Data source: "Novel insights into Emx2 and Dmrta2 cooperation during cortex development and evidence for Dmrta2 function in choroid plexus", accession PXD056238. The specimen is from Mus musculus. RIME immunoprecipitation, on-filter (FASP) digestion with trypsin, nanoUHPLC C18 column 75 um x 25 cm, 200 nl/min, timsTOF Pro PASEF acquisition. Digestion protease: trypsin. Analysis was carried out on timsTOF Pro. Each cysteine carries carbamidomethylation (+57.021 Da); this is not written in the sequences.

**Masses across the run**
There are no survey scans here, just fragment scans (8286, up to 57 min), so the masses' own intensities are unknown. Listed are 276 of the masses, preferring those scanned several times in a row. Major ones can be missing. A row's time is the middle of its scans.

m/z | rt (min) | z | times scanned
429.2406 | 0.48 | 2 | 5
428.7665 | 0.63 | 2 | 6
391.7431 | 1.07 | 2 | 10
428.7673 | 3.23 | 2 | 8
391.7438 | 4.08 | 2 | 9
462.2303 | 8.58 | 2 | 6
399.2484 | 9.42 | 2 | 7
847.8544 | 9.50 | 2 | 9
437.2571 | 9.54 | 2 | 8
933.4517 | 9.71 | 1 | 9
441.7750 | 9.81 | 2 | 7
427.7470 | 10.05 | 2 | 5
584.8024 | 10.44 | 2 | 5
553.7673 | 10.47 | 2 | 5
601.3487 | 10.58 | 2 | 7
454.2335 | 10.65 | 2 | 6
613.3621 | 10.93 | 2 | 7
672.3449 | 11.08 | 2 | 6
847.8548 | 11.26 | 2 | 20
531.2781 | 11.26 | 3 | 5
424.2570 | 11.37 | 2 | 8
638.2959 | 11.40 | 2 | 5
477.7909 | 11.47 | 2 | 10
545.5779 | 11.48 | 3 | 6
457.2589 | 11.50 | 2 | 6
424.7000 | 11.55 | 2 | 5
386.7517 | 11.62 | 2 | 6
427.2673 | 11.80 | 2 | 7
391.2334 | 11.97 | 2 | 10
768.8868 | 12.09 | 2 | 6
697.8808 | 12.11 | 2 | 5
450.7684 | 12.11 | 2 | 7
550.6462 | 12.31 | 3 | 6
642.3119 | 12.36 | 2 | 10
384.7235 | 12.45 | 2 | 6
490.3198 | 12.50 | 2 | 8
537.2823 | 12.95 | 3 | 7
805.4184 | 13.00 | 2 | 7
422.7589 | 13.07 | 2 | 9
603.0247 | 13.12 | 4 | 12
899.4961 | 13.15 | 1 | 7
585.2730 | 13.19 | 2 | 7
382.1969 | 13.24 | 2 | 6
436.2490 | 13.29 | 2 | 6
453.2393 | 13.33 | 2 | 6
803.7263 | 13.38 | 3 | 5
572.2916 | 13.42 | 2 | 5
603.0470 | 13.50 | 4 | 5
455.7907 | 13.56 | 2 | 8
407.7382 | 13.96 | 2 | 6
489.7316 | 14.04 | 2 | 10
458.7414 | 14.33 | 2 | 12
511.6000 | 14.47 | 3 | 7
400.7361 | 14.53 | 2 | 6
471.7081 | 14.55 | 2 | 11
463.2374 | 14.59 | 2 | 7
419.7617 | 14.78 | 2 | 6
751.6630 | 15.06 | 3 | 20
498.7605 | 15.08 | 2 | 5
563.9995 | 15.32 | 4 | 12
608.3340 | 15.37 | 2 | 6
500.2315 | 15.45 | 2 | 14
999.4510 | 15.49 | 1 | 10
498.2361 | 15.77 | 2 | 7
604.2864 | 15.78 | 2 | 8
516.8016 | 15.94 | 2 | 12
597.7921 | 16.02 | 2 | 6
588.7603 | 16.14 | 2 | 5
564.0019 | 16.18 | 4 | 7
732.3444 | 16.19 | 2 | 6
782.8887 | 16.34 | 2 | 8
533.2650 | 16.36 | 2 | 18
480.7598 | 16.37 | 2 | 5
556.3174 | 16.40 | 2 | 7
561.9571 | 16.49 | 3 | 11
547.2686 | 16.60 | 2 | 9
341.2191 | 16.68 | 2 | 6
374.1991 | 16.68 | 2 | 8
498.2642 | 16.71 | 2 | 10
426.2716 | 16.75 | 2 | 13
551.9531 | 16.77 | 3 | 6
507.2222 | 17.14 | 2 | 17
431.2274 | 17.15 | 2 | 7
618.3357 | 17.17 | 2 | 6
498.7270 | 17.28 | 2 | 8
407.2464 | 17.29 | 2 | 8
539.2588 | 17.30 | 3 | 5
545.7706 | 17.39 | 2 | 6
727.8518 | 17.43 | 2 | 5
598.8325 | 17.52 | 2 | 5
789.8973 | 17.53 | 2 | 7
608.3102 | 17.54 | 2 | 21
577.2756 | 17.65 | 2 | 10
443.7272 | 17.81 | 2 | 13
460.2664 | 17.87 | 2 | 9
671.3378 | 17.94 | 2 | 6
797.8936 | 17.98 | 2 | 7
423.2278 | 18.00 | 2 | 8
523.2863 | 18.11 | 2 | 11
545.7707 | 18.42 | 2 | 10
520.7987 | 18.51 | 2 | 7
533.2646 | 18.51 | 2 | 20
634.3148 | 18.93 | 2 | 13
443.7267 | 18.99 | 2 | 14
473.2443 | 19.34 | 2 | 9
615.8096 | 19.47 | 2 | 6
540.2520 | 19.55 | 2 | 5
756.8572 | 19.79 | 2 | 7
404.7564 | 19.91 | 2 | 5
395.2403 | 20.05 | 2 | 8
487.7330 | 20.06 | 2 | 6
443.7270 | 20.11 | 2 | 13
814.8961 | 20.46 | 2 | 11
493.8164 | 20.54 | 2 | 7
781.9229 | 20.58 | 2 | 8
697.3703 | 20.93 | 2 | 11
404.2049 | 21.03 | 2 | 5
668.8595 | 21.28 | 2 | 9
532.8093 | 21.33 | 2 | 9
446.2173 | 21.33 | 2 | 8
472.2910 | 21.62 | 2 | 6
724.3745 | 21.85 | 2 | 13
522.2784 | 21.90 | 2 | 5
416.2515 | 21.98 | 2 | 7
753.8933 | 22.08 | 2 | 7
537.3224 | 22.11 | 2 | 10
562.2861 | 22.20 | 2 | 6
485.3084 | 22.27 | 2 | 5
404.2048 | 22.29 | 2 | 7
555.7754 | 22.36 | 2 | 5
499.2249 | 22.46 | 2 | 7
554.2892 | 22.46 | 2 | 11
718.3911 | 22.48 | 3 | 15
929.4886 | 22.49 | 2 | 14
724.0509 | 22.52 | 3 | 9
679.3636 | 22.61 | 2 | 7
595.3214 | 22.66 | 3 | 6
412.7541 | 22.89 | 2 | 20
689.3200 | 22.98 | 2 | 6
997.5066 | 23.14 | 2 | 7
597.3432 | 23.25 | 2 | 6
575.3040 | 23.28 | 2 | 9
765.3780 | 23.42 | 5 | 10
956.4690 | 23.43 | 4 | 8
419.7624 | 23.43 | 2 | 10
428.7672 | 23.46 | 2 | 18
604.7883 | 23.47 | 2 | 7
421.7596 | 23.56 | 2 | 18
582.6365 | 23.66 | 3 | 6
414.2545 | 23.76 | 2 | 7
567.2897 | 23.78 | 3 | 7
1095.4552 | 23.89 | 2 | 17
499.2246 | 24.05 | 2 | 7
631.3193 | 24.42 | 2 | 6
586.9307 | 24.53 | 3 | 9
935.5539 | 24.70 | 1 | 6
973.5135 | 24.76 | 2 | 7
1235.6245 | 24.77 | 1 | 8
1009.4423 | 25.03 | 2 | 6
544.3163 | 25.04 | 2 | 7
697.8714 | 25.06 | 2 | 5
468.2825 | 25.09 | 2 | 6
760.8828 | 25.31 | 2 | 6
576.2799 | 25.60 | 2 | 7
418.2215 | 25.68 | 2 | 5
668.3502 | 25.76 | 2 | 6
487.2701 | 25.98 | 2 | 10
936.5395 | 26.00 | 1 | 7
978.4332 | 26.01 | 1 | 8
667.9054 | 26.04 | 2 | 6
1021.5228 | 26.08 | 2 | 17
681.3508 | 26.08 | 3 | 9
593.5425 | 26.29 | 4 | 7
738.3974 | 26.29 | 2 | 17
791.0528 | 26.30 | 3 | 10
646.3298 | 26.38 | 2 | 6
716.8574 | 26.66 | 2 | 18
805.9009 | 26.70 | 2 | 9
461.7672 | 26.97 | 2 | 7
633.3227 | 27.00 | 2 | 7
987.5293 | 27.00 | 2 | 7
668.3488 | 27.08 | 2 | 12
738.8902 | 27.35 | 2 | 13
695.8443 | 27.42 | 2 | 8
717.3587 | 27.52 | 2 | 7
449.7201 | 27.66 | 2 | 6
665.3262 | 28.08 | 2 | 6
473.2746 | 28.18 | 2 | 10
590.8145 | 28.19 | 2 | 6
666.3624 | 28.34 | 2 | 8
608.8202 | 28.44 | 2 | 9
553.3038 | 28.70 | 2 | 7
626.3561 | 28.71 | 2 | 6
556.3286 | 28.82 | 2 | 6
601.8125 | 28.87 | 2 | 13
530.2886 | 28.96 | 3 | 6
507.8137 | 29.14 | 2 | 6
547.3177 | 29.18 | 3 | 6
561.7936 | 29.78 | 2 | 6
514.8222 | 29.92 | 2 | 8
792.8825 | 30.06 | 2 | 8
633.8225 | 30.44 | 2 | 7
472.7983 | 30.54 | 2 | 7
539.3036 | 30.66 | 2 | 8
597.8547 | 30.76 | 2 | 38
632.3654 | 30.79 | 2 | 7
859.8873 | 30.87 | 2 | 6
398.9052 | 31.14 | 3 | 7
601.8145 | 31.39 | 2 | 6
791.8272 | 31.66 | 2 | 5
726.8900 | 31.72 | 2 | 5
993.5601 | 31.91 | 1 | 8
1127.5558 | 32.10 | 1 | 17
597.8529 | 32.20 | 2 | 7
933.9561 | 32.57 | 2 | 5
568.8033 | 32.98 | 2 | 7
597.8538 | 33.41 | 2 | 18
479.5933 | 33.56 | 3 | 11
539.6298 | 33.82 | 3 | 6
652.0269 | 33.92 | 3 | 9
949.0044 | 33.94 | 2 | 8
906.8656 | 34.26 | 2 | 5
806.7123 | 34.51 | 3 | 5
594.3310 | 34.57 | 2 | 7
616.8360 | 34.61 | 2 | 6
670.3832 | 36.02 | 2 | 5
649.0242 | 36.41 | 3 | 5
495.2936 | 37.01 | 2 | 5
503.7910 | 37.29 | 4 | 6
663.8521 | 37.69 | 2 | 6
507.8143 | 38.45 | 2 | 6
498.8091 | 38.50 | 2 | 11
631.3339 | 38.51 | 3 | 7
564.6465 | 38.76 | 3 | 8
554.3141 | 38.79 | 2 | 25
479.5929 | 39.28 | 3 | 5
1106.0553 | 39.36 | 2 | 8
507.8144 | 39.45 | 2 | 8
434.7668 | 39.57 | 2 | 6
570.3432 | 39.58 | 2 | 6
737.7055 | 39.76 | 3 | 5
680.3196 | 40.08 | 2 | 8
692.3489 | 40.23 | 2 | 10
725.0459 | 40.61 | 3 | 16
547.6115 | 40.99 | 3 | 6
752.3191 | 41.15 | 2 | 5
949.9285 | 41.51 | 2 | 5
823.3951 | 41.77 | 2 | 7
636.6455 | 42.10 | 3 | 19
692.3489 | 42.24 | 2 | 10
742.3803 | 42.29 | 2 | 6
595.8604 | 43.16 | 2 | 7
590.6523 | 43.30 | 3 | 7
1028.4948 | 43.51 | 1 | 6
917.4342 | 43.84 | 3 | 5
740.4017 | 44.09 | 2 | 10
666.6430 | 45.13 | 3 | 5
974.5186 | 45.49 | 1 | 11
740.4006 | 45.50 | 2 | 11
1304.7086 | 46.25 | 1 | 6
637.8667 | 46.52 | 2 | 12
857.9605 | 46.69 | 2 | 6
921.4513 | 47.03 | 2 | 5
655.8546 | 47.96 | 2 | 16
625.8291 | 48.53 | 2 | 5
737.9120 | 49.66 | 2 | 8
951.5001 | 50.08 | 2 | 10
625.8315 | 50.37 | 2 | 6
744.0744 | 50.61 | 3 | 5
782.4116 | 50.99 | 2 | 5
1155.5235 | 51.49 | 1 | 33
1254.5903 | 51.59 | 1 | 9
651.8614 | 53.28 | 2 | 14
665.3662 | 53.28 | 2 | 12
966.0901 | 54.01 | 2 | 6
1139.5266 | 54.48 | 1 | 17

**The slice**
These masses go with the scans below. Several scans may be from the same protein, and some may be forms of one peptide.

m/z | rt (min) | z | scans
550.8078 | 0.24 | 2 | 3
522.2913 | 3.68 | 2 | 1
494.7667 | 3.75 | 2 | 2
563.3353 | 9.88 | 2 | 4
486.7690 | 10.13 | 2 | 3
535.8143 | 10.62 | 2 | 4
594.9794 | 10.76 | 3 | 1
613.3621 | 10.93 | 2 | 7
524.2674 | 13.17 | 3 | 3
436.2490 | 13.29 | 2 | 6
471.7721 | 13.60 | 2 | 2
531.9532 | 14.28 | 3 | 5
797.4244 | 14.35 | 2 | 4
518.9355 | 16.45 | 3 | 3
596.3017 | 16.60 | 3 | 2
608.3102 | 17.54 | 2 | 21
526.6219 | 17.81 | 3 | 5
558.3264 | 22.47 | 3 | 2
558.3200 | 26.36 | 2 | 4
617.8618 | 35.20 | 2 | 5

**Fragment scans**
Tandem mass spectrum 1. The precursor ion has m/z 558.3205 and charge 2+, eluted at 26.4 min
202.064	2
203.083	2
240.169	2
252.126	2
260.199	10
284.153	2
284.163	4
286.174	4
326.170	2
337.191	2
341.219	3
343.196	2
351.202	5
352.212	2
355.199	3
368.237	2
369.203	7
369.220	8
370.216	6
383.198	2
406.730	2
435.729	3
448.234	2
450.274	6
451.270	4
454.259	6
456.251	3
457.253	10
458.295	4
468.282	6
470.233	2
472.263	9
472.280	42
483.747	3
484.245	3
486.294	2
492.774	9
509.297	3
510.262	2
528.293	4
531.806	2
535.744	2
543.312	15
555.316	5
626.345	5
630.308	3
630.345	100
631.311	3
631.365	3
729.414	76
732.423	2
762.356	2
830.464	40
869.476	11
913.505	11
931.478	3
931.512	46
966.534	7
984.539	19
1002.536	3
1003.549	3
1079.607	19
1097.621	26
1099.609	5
Fragment matches:
m/z 260.199: y_2
m/z 472.280: y_4
m/z 543.312: y_5
m/z 630.345: y_6
m/z 729.414: y_7
m/z 830.464: y_8
m/z 931.512: y_9
m/z 1002.536: y_10
m/z 286.174: b_3
m/z 486.294: b_5
m/z 454.259: y_4-H2O
m/z 406.730: y_8-H2O^2+
m/z 913.505: y_9-H2O
m/z 457.253: y_9-H2O^2+
m/z 984.539: y_10-H2O
m/z 492.774: y_10-H2O^2+
m/z 369.220: b_4-H2O
m/z 468.282: b_5-H2O
m/z 555.316: b_6-H2O
m/z 626.345: b_7-H2O
m/z 458.295: a_5
m/z 326.170: internal-PDL
m/z 355.199: internal-VSAP
Peptide call: LATTVSAPDLK
Posterior probability: 0.99
Source protein: Microtubule-associated protein 4 (Map4, P27546)

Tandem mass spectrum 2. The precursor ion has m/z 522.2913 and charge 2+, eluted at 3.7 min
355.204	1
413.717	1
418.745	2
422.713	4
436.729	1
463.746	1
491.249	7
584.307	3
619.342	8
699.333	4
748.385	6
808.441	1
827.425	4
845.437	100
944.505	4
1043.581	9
Fragment matches:
m/z 491.249: y_5
m/z 619.342: y_6
m/z 748.385: y_7
m/z 845.437: y_8
m/z 944.505: y_9
m/z 827.425: y_8-H2O
m/z 1043.581: parent
m/z 584.307: internal-PEKGTA
Peptide call: VVPEKGTADK
Posterior probability: 0.99
Source protein: Large ribosomal subunit protein uL4 (Rpl4, Q9D8E6)

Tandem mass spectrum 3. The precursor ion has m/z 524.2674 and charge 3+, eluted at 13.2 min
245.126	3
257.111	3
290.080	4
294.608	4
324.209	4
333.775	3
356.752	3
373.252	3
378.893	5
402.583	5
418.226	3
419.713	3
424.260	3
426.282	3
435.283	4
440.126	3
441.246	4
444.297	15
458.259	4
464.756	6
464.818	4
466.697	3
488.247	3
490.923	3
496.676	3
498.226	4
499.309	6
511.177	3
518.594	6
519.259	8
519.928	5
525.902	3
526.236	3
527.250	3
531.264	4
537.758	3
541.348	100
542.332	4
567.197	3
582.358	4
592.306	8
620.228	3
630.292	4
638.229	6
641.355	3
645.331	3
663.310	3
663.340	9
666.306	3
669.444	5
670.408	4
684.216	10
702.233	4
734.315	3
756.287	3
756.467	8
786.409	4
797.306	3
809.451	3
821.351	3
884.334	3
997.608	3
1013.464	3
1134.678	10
Fragment matches:
m/z 373.252: y_3
m/z 444.297: y_4
m/z 541.348: y_5
m/z 669.444: y_6
m/z 756.467: y_7
m/z 435.283: y_8^2+
m/z 997.608: y_10
m/z 499.309: y_10^2+
m/z 1134.678: y_11
m/z 378.893: y_11^3+
m/z 641.355: y_12^2+
m/z 290.080: b_2
m/z 702.233: b_6
m/z 426.282: y_8-H2O^2+
m/z 567.197: b_5-CH4SO
m/z 684.216: b_6-H2O
m/z 797.306: b_7-H2O
m/z 884.334: b_8-H2O
m/z 518.594: parent-NH3^3+
Peptide call: ECM[+15.9949]HGALSKPAVVR
Posterior probability: 0.99
Source protein: Isoform 2 of Ubiquitin-associated protein 2-like (Ubap2l, Q80X50-2)

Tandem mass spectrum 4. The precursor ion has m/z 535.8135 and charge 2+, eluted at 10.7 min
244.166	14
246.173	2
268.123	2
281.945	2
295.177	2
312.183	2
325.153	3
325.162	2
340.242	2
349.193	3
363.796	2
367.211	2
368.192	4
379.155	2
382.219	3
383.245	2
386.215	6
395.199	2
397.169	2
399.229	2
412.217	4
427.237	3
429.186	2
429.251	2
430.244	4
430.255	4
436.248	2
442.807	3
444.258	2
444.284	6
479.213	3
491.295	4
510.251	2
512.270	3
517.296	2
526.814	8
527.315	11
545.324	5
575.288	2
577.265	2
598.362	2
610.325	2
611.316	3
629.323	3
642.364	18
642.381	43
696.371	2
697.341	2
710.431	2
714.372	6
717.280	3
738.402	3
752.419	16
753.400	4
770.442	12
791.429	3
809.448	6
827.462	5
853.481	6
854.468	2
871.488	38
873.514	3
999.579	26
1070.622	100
Fragment matches:
m/z 244.166: y_2
m/z 444.284: y_4
m/z 545.324: y_5
m/z 642.381: y_6
m/z 770.442: y_7
m/z 871.488: y_8
m/z 436.248: y_8^2+
m/z 999.579: y_9
m/z 429.251: b_4
m/z 714.372: b_7
m/z 827.462: b_8
m/z 527.315: y_5-H2O
m/z 853.481: y_8-H2O
m/z 854.468: y_8-NH3
m/z 427.237: y_8-H2O^2+
m/z 491.295: y_9-H2O^2+
m/z 412.217: b_4-NH3
m/z 610.325: b_6-NH3
m/z 696.371: b_7-H2O
m/z 809.448: b_8-H2O
m/z 526.814: parent-H2O^2+
m/z 1070.622: parent
Peptide call: AKTQPTSLPK
Posterior probability: 0.99
Source protein: Microtubule-associated protein 4 (Map4, P27546)

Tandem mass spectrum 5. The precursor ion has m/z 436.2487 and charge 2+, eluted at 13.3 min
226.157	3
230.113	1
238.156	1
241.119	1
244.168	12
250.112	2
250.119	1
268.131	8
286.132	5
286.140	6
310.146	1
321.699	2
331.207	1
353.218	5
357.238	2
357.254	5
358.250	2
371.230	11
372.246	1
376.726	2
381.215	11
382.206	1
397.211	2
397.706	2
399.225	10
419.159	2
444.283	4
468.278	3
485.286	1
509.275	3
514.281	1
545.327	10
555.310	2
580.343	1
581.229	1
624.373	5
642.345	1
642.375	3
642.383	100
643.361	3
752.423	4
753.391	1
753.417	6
Compared with scan 4, the neutral mass is about 199.13 Da lighter. Shared peaks include scan 4's y_2, y_4, y_5 and y_6.
Fragment matches:
m/z 244.168: y_2
m/z 357.254: y_3
m/z 444.283: y_4
m/z 545.327: y_5
m/z 642.383: y_6
m/z 321.699: y_6^2+
m/z 230.113: b_2
m/z 226.157: y_2-H2O
m/z 624.373: y_6-H2O
m/z 752.423: y_7-H2O
m/z 753.417: y_7-NH3
m/z 376.726: y_7-H2O^2+
m/z 268.131: internal-PTS-H2O
m/z 286.140: internal-PTS
m/z 399.225: internal-PTSL
Peptide call: TQPTSLPK
Posterior probability: 0.99
Source protein: Microtubule-associated protein 4 (Map4, P27546)

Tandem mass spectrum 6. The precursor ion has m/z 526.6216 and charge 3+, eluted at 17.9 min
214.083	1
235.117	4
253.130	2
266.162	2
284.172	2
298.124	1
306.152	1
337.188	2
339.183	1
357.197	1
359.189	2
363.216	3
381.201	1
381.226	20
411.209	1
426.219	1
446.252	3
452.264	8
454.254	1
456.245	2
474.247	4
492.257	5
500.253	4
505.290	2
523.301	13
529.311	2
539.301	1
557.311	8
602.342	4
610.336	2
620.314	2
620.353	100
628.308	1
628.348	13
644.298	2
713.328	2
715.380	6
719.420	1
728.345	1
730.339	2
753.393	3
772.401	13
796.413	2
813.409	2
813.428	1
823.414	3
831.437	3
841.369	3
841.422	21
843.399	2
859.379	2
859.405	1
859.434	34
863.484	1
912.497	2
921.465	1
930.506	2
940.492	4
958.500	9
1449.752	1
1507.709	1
Fragment matches:
m/z 284.172: y_2
m/z 381.226: y_3
m/z 452.264: y_4
m/z 523.301: y_5
m/z 620.353: y_6
m/z 719.420: y_7
m/z 863.484: y_9
m/z 1449.752: y_15
m/z 357.197: b_3
m/z 557.311: b_5
m/z 628.348: b_6
m/z 715.380: b_7
m/z 772.401: b_8
m/z 859.434: b_9
m/z 958.500: b_10
m/z 266.162: y_2-H2O
m/z 363.216: y_3-H2O
m/z 339.183: b_3-H2O
m/z 426.219: b_4-H2O
m/z 539.301: b_5-H2O
m/z 610.336: b_6-H2O
m/z 841.422: b_9-H2O
m/z 940.492: b_10-H2O
m/z 831.437: a_9
m/z 930.506: a_10
m/z 235.117: internal-PH
m/z 337.188: internal-PAAP
m/z 474.247: internal-PAAPH
m/z 500.253: internal-PMSLA
Peptide call: KPMSLASGSVPAAPHK
Posterior probability: 0.99
Source protein: Microtubule-associated protein 4 (Map4, P27546)

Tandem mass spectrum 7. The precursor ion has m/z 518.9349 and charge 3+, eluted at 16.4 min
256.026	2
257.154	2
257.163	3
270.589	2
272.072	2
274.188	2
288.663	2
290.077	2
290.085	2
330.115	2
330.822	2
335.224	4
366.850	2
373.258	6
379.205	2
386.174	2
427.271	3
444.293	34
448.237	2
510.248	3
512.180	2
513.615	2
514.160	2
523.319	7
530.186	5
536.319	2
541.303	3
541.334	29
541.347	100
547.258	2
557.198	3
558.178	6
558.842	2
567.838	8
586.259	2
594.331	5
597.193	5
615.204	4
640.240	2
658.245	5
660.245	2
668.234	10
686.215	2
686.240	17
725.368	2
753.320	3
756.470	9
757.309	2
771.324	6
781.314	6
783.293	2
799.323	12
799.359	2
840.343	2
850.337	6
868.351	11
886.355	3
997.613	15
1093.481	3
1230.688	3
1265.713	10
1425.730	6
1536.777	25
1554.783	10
Against scan 3, the neutral mass is about 16.00 Da lighter. Recurring here: that scan's b_2, y_3, y_4, y_5, y_7 and y_10. Moved by the same mass: scan 3's b_6 to 686.240.
Fragment matches:
m/z 274.188: y_2
m/z 373.258: y_3
m/z 444.293: y_4
m/z 541.347: y_5
m/z 335.224: y_6^2+
m/z 756.470: y_7
m/z 997.613: y_10
m/z 567.838: y_11^2+
m/z 1265.713: y_12
m/z 1425.730: y_13
m/z 290.077: b_2
m/z 558.178: b_4
m/z 615.204: b_5
m/z 686.240: b_6
m/z 799.323: b_7
m/z 886.355: b_8
m/z 257.163: y_2-NH3
m/z 427.271: y_4-NH3
m/z 558.842: y_11-H2O^2+
m/z 272.072: b_2-H2O
m/z 270.589: b_4-H2O^2+
m/z 597.193: b_5-H2O
m/z 668.234: b_6-H2O
m/z 781.314: b_7-H2O
m/z 868.351: b_8-H2O
m/z 1093.481: b_10-H2O
m/z 530.186: a_4
m/z 658.245: a_6
m/z 771.324: a_7
m/z 1554.783: parent
Peptide call: ECMHGALSKPAVVR
Posterior probability: 0.99
Source protein: Isoform 2 of Ubiquitin-associated protein 2-like (Ubap2l, Q80X50-2)

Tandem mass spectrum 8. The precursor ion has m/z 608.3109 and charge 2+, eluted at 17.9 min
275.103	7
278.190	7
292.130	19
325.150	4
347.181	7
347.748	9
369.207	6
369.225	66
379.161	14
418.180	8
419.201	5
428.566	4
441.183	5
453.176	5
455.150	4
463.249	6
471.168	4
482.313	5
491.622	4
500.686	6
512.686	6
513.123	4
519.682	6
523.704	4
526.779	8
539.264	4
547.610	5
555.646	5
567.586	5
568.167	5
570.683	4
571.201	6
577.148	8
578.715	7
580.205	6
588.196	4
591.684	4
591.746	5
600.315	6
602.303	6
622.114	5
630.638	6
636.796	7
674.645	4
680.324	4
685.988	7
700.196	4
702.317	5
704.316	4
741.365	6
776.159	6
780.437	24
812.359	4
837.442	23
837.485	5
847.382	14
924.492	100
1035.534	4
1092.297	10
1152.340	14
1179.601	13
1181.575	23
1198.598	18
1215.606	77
Fragment matches:
m/z 369.225: y_3
m/z 482.313: y_4
m/z 780.437: y_7
m/z 924.492: y_9
m/z 526.779: y_10^2+
m/z 292.130: b_2
m/z 379.161: b_3
m/z 275.103: b_2-NH3
m/z 1215.606: parent
Peptide call: YQSGPNSLPPR
Posterior probability: 0.99
Source protein: Ataxin-2 (Atxn2, O70305)

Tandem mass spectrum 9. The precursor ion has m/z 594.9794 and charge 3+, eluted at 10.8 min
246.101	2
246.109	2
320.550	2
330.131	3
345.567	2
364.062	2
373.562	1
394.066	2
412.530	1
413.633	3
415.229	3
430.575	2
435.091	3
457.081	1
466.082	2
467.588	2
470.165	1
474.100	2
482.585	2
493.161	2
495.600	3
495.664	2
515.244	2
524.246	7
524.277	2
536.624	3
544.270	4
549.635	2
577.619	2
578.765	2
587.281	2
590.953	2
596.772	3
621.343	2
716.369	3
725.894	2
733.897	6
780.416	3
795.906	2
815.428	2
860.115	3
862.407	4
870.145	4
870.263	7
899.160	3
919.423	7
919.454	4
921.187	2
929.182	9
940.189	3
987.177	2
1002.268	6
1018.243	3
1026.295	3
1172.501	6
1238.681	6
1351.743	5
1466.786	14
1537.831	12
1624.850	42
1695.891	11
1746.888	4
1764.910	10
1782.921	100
Fragment matches:
m/z 780.416: y_8
m/z 1238.681: y_12
m/z 1351.743: y_13
m/z 1466.786: y_14
m/z 733.897: y_14^2+
m/z 1537.831: y_15
m/z 1624.850: y_16
m/z 1695.891: y_17
m/z 246.109: b_3
m/z 544.270: b_11-NH3^2+
m/z 1782.921: parent
Peptide call: SASADLSRSKTTSASSVK
Posterior probability: 0.90
Source protein: Microtubule-associated protein 4 (Map4, P27546)

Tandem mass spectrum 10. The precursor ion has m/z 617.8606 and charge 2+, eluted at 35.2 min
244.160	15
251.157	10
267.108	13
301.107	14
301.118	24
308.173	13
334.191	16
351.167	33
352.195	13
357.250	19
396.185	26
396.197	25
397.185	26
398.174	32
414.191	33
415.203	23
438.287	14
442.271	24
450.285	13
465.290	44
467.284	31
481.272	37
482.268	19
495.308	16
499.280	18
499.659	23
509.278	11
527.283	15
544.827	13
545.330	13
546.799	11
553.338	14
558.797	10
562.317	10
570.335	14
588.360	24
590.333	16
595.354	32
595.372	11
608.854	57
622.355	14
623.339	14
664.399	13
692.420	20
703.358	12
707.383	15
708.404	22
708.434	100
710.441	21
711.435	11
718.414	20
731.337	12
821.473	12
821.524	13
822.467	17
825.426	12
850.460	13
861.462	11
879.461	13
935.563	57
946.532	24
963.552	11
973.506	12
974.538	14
Fragment matches:
m/z 357.250: y_3
m/z 595.354: y_5
m/z 708.434: y_6
m/z 821.524: y_7
m/z 935.563: y_8
m/z 553.338: y_10^2+
m/z 414.191: b_4
m/z 527.283: b_5
m/z 544.827: y_10-NH3^2+
m/z 396.185: b_4-H2O
m/z 509.278: b_5-H2O
m/z 622.355: b_6-H2O
m/z 623.339: b_6-NH3
m/z 861.462: b_8-NH3
m/z 974.538: b_9-NH3
m/z 608.854: parent-H2O^2+
m/z 352.195: internal-LTH
m/z 545.330: y_10-NH3^2+ M+1
Peptide call: EGINILTHLPK
Posterior probability: 0.99
Source protein: Complement C5 (C5, P06684)

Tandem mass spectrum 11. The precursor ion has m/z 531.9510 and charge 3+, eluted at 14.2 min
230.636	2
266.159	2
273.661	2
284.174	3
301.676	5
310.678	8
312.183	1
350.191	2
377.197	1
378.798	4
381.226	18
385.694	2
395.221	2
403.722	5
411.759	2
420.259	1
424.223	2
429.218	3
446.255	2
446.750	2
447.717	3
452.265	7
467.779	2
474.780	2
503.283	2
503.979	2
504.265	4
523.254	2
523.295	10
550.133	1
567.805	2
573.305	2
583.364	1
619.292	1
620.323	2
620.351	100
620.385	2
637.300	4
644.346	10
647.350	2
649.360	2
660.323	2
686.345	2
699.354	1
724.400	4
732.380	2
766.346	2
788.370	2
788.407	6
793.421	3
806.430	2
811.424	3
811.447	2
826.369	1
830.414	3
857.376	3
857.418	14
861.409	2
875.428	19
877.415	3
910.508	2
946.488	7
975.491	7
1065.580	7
Against scan 6, this peptide measures about 15.99 Da heavier. The peaks in common include that scan's y_2, y_3, y_4, y_5 and y_6. Moved by the same mass: that scan's b_5 to 573.305, b_6 to 644.346, b_8 to 788.407, b_9 to 875.428.
Fragment matches:
m/z 284.174: y_2
m/z 381.226: y_3
m/z 452.265: y_4
m/z 523.295: y_5
m/z 620.351: y_6
m/z 310.678: y_6^2+
m/z 403.722: y_8^2+
m/z 573.305: b_5
m/z 644.346: b_6
m/z 788.407: b_8
m/z 875.428: b_9
m/z 266.159: y_2-H2O
m/z 395.221: y_8-NH3^2+
m/z 724.400: b_8-CH4SO
m/z 385.694: b_8-H2O^2+
m/z 857.418: b_9-H2O
m/z 429.218: b_9-H2O^2+
Peptide call: KPM[+15.9949]SLASGSVPAAPHK
Posterior probability: 0.99
Source protein: Microtubule-associated protein 4 (Map4, P27546)

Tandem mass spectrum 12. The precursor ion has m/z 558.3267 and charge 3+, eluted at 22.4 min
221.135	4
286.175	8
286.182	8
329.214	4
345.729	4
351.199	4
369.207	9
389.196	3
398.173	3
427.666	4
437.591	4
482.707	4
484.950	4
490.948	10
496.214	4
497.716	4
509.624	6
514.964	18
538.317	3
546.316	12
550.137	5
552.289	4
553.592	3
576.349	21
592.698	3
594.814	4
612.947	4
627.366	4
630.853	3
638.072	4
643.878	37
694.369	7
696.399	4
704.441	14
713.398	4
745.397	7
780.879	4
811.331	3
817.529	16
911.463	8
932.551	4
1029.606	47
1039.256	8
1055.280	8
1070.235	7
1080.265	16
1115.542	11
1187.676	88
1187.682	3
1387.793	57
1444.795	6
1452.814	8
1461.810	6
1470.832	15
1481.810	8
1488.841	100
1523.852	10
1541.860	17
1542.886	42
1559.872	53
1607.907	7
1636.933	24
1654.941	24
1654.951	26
Relative to scan 1, this peptide measures about 557.33 Da heavier. Recurring here: scan 1's b_3. Moved by the same mass: scan 1's y_2 to 817.529 (y_7 here), y_4 to 1029.606 (y_9 here), y_6 to 1187.676 (y_11 here), y_8 to 1387.793 (y_13 here), y_9 to 1488.841 (y_14 here).
Fragment matches:
m/z 576.349: y_5
m/z 704.441: y_6
m/z 817.529: y_7
m/z 932.551: y_8
m/z 1029.606: y_9
m/z 1187.676: y_11
m/z 643.878: y_12^2+
m/z 1387.793: y_13
m/z 1488.841: y_14
m/z 1559.872: y_15
m/z 286.175: b_3
m/z 1470.832: y_14-H2O
m/z 1541.860: y_15-H2O
m/z 369.207: b_4-H2O
Peptide call: LATTVSAPDLKSVRSK
Posterior probability: 0.99
Source protein: Microtubule-associated protein 4 (Map4, P27546)

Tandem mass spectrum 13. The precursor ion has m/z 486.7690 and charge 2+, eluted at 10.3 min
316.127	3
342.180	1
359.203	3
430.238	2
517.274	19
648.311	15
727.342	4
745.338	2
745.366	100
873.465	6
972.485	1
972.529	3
Fragment matches:
m/z 359.203: y_3
m/z 430.238: y_4
m/z 517.274: y_5
m/z 648.311: y_6
m/z 745.366: y_7
m/z 873.465: y_8
m/z 342.180: y_3-NH3
m/z 727.342: y_7-H2O
m/z 972.529: parent
Peptide call: VKPMSAPSR
Posterior probability: 0.99
Source protein: Microtubule-associated protein 4 (Map4, P27546)

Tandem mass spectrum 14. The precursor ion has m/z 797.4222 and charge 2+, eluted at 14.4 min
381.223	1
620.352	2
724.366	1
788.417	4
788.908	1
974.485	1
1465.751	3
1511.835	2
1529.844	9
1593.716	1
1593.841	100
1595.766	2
Relative to scan 6, the neutral mass is about 15.99 Da heavier. Recurring here: scan 6's y_3 and y_6. Shifted by that mass: that scan's b_10 to 974.485, y_15 to 1465.751.
Fragment matches:
m/z 381.223: y_3
m/z 620.352: y_6
m/z 1465.751: y_15
m/z 974.485: b_10
m/z 724.366: b_15^2+
m/z 788.417: parent-H2O^2+
m/z 788.908: parent-NH3^2+
m/z 1593.841: parent
Peptide call: KPM[+15.9949]SLASGSVPAAPHK
Posterior probability: 0.90
Source protein: Microtubule-associated protein 4 (Map4, P27546)

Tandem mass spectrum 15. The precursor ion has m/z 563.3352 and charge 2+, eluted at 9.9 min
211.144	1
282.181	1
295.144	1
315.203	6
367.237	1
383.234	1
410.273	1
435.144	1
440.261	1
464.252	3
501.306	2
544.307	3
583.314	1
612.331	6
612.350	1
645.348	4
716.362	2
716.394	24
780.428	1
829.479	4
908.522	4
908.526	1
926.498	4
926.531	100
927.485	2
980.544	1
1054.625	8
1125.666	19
Fragment matches:
m/z 315.203: y_3
m/z 544.307: y_5
m/z 645.348: y_6
m/z 716.394: y_7
m/z 829.479: y_8
m/z 926.531: y_9
m/z 1054.625: y_10
m/z 410.273: b_4
m/z 908.522: b_9
m/z 1125.666: parent
m/z 211.144: internal-PL
m/z 282.181: internal-PLA
m/z 612.331: internal-PLATTQ
Peptide call: AKPLATTQPAK
Posterior probability: 0.99
Source protein: Microtubule-associated protein 4 (Map4, P27546)

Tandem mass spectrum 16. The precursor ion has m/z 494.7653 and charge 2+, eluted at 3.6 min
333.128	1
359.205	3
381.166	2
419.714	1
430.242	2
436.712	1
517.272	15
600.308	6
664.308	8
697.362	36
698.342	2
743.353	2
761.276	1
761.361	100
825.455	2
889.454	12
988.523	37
Compared with scan 13, the neutral mass is about 15.99 Da heavier. Recurring here: that scan's y_3, y_4 and y_5. Shifted by that mass: that scan's y_6 to 664.308, y_7 to 761.361, y_8 to 889.454.
Fragment matches:
m/z 359.205: y_3
m/z 430.242: y_4
m/z 517.272: y_5
m/z 664.308: y_6
m/z 761.361: y_7
m/z 889.454: y_8
m/z 600.308: y_6-CH4SO
m/z 697.362: y_7-CH4SO
m/z 743.353: y_7-H2O
m/z 825.455: y_8-CH4SO
m/z 436.712: y_8-NH3^2+
m/z 988.523: parent
Peptide call: VKPM[+15.9949]SAPSR
Posterior probability: 0.99
Source protein: Microtubule-associated protein 4 (Map4, P27546)

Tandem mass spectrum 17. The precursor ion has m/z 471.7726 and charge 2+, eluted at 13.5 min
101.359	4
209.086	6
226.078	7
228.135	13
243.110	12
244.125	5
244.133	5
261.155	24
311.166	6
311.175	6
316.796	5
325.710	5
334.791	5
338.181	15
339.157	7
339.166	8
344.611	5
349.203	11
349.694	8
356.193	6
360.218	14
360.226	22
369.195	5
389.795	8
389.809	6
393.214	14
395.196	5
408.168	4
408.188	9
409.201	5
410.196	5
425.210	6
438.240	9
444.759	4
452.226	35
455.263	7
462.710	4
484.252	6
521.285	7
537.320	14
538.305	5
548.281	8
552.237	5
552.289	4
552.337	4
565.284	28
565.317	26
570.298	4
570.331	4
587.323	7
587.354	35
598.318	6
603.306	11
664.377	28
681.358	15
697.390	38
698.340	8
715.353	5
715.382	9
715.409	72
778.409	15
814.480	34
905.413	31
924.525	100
Fragment matches:
m/z 261.155: y_2
m/z 360.226: y_3
m/z 587.354: y_5
m/z 715.409: y_6
m/z 814.480: y_7
m/z 228.135: b_2
m/z 356.193: b_3
m/z 244.133: y_2-NH3
m/z 570.331: y_5-NH3
m/z 349.694: y_6-NH3^2+
m/z 338.181: b_3-H2O
m/z 339.166: b_3-NH3
m/z 452.226: b_4-H2O
m/z 565.317: b_5-H2O
m/z 664.377: b_6-H2O
m/z 243.110: internal-QN
m/z 455.263: internal-VQNL
Peptide call: QVQNLVNK
Posterior probability: 0.95
Source protein: Desmoplakin (Dsp, E9Q557)

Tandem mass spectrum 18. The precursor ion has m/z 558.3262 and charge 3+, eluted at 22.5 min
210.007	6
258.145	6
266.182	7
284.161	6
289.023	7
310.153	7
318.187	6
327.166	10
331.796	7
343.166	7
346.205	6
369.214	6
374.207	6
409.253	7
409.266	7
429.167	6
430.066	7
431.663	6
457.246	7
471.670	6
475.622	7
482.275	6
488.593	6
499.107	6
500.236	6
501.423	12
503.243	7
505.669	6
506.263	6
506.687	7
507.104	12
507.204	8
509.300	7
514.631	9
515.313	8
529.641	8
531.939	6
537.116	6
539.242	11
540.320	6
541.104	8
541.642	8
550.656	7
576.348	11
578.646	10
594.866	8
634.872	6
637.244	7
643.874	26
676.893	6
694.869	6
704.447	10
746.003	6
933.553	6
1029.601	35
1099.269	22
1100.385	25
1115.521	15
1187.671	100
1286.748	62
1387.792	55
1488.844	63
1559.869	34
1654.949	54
Same precursor as scan 12 and at about the same time. Shared peaks include that scan's y_5, y_6, y_9, y_11, y_12^2+, y_13, y_14 and y_15.
Fragment matches:
m/z 576.348: y_5
m/z 704.447: y_6
m/z 409.266: y_7^2+
m/z 1029.601: y_9
m/z 515.313: y_9^2+
m/z 1187.671: y_11
m/z 1286.748: y_12
m/z 643.874: y_12^2+
m/z 1387.792: y_13
m/z 1488.844: y_14
m/z 1559.869: y_15
m/z 634.872: y_12-H2O^2+
m/z 369.214: b_4-H2O
m/z 258.145: internal-VSA
Peptide call: LATTVSAPDLKSVRSK
Posterior probability: 0.99
Source protein: Microtubule-associated protein 4 (Map4, P27546)

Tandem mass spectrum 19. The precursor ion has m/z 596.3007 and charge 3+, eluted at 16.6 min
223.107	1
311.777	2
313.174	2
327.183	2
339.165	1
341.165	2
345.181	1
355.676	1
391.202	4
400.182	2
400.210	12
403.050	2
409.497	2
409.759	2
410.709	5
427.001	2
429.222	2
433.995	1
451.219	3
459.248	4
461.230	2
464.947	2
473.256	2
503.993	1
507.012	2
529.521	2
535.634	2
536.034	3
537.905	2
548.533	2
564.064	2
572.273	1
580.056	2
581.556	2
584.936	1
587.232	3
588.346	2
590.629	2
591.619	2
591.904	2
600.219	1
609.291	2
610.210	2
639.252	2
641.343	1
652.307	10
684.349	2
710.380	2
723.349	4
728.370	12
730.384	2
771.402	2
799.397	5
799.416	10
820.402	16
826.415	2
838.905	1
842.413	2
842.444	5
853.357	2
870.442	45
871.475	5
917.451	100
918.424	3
Fragment matches:
m/z 652.307: y_6
m/z 723.349: y_7
m/z 820.402: y_8
m/z 410.709: y_8^2+
m/z 917.451: y_9
m/z 609.291: y_13^2+
m/z 473.256: b_4
m/z 728.370: b_7
m/z 799.397: b_8
m/z 400.210: b_8^2+
m/z 870.442: b_9
m/z 355.676: b_7-H2O^2+
m/z 391.202: b_8-H2O^2+
m/z 842.444: a_9
m/z 590.629: parent-NH3^3+
Peptide call: RNTTPTGAAPPAGMTSTR
Posterior probability: 0.90
Source protein: Microtubule-associated protein 4 (Map4, P27546)

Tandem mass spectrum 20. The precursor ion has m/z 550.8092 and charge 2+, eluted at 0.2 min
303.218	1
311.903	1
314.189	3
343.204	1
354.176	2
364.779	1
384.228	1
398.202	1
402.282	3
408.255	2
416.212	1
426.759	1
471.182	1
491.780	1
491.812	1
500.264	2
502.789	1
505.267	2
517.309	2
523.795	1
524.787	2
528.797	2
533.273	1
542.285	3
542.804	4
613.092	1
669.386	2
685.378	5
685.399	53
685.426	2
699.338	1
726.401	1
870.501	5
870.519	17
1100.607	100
Fragment matches:
m/z 303.218: y_2
m/z 402.282: y_3
m/z 517.309: y_4
m/z 685.399: y_6
m/z 343.204: y_6^2+
m/z 870.519: y_8
m/z 416.212: b_4
m/z 699.338: b_7
m/z 426.759: y_8-H2O^2+
m/z 398.202: b_4-H2O
m/z 1100.607: parent
Peptide call: TEGKPADVKR
Posterior probability: 0.99
Source protein: Microtubule-associated protein 4 (Map4, P27546)

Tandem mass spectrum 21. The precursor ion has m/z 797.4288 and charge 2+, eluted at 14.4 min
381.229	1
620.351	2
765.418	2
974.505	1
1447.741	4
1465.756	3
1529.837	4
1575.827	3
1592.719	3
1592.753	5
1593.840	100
The same precursor as scan 14 and at about the same time. The peaks in common include scan 14's b_10, y_3, y_6 and y_15.
Fragment matches:
m/z 381.229: y_3
m/z 620.351: y_6
m/z 1465.756: y_15
m/z 974.505: b_10
m/z 1447.741: b_15
Peptide call: KPM[+15.9949]SLASGSVPAAPHK
Posterior probability: 0.90
Source protein: Microtubule-associated protein 4 (Map4, P27546)

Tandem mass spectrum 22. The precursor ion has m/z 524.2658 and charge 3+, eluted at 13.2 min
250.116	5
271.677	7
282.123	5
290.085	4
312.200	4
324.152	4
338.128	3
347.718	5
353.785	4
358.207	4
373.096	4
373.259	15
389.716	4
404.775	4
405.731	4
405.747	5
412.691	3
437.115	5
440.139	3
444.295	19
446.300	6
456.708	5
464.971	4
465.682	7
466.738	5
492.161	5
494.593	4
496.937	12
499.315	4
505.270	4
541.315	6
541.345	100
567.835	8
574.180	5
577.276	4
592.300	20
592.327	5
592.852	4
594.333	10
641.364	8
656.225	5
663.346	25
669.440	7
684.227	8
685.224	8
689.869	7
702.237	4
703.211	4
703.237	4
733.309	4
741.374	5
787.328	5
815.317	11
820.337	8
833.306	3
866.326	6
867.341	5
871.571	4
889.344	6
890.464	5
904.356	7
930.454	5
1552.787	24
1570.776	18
Same precursor as scan 3 and at about the same time. The peaks in common include scan 3's b_2, b_6, y_3, y_4, y_5, y_6, y_10^2+ and y_12^2+.
Fragment matches:
m/z 373.259: y_3
m/z 444.295: y_4
m/z 541.345: y_5
m/z 669.440: y_6
m/z 499.315: y_10^2+
m/z 567.835: y_11^2+
m/z 641.364: y_12^2+
m/z 290.085: b_2
m/z 437.115: b_3
m/z 574.180: b_4
m/z 702.237: b_6
m/z 815.317: b_7
m/z 684.227: b_6-H2O
m/z 787.328: a_7
Peptide call: ECM[+15.9949]HGALSKPAVVR
Posterior probability: 0.99
Source protein: Isoform 2 of Ubiquitin-associated protein 2-like (Ubap2l, Q80X50-2)

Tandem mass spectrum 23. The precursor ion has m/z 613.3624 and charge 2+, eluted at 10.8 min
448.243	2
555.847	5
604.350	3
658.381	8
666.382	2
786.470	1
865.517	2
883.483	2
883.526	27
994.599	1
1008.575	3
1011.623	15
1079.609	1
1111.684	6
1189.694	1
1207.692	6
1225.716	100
Fragment matches:
m/z 448.243: y_4
m/z 658.381: y_6
m/z 786.470: y_7
m/z 883.526: y_8
m/z 1011.623: y_9
m/z 555.847: y_10^2+
m/z 1008.575: b_9
m/z 1079.609: b_10
m/z 865.517: y_8-H2O
m/z 994.599: y_9-NH3
m/z 604.350: parent-H2O^2+
m/z 1225.716: parent
m/z 666.382: internal-PKPITE
Peptide call: DVKPKPITEAK
Posterior probability: 0.99
Source protein: Microtubule-associated protein 4 (Map4, P27546)

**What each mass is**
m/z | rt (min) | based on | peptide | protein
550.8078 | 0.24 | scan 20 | TEGKPADVKR | Map4
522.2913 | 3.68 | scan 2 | VVPEKGTADK | Rpl4
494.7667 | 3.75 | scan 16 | VKPM[+15.9949]SAPSR | Map4
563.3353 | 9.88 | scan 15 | AKPLATTQPAK | Map4
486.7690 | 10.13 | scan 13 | VKPMSAPSR | Map4
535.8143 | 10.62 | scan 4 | AKTQPTSLPK | Map4
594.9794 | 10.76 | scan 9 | SASADLSRSKTTSASSVK | Map4
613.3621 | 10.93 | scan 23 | DVKPKPITEAK | Map4
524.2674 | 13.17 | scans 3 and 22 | ECM[+15.9949]HGALSKPAVVR | Ubap2l
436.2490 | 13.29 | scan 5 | TQPTSLPK | Map4
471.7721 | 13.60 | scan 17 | QVQNLVNK | Dsp
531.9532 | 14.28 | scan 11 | KPM[+15.9949]SLASGSVPAAPHK | Map4
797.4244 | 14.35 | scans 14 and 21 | KPM[+15.9949]SLASGSVPAAPHK | Map4
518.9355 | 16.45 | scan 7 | ECMHGALSKPAVVR | Ubap2l
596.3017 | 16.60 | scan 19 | RNTTPTGAAPPAGMTSTR | Map4
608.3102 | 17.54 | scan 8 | YQSGPNSLPPR | Atxn2
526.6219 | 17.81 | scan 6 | KPMSLASGSVPAAPHK | Map4
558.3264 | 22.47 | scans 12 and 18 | LATTVSAPDLKSVRSK | Map4
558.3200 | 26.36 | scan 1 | LATTVSAPDLK | Map4
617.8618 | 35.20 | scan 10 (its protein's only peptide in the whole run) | EGINILTHLPK | C5 (rests on one peptide)

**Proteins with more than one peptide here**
- Scans 1, 4, 5, 6, 9, 11, 12, 13, 14, 15, 16, 18, 19, 20, 21 and 23: 11 peptides of Microtubule-associated protein 4 (Map4, P27546). These scans cover residues 672-682, 688-697, 710-725, 743-753, 812-821, 826-870 and 896-911 of its 1125 residues.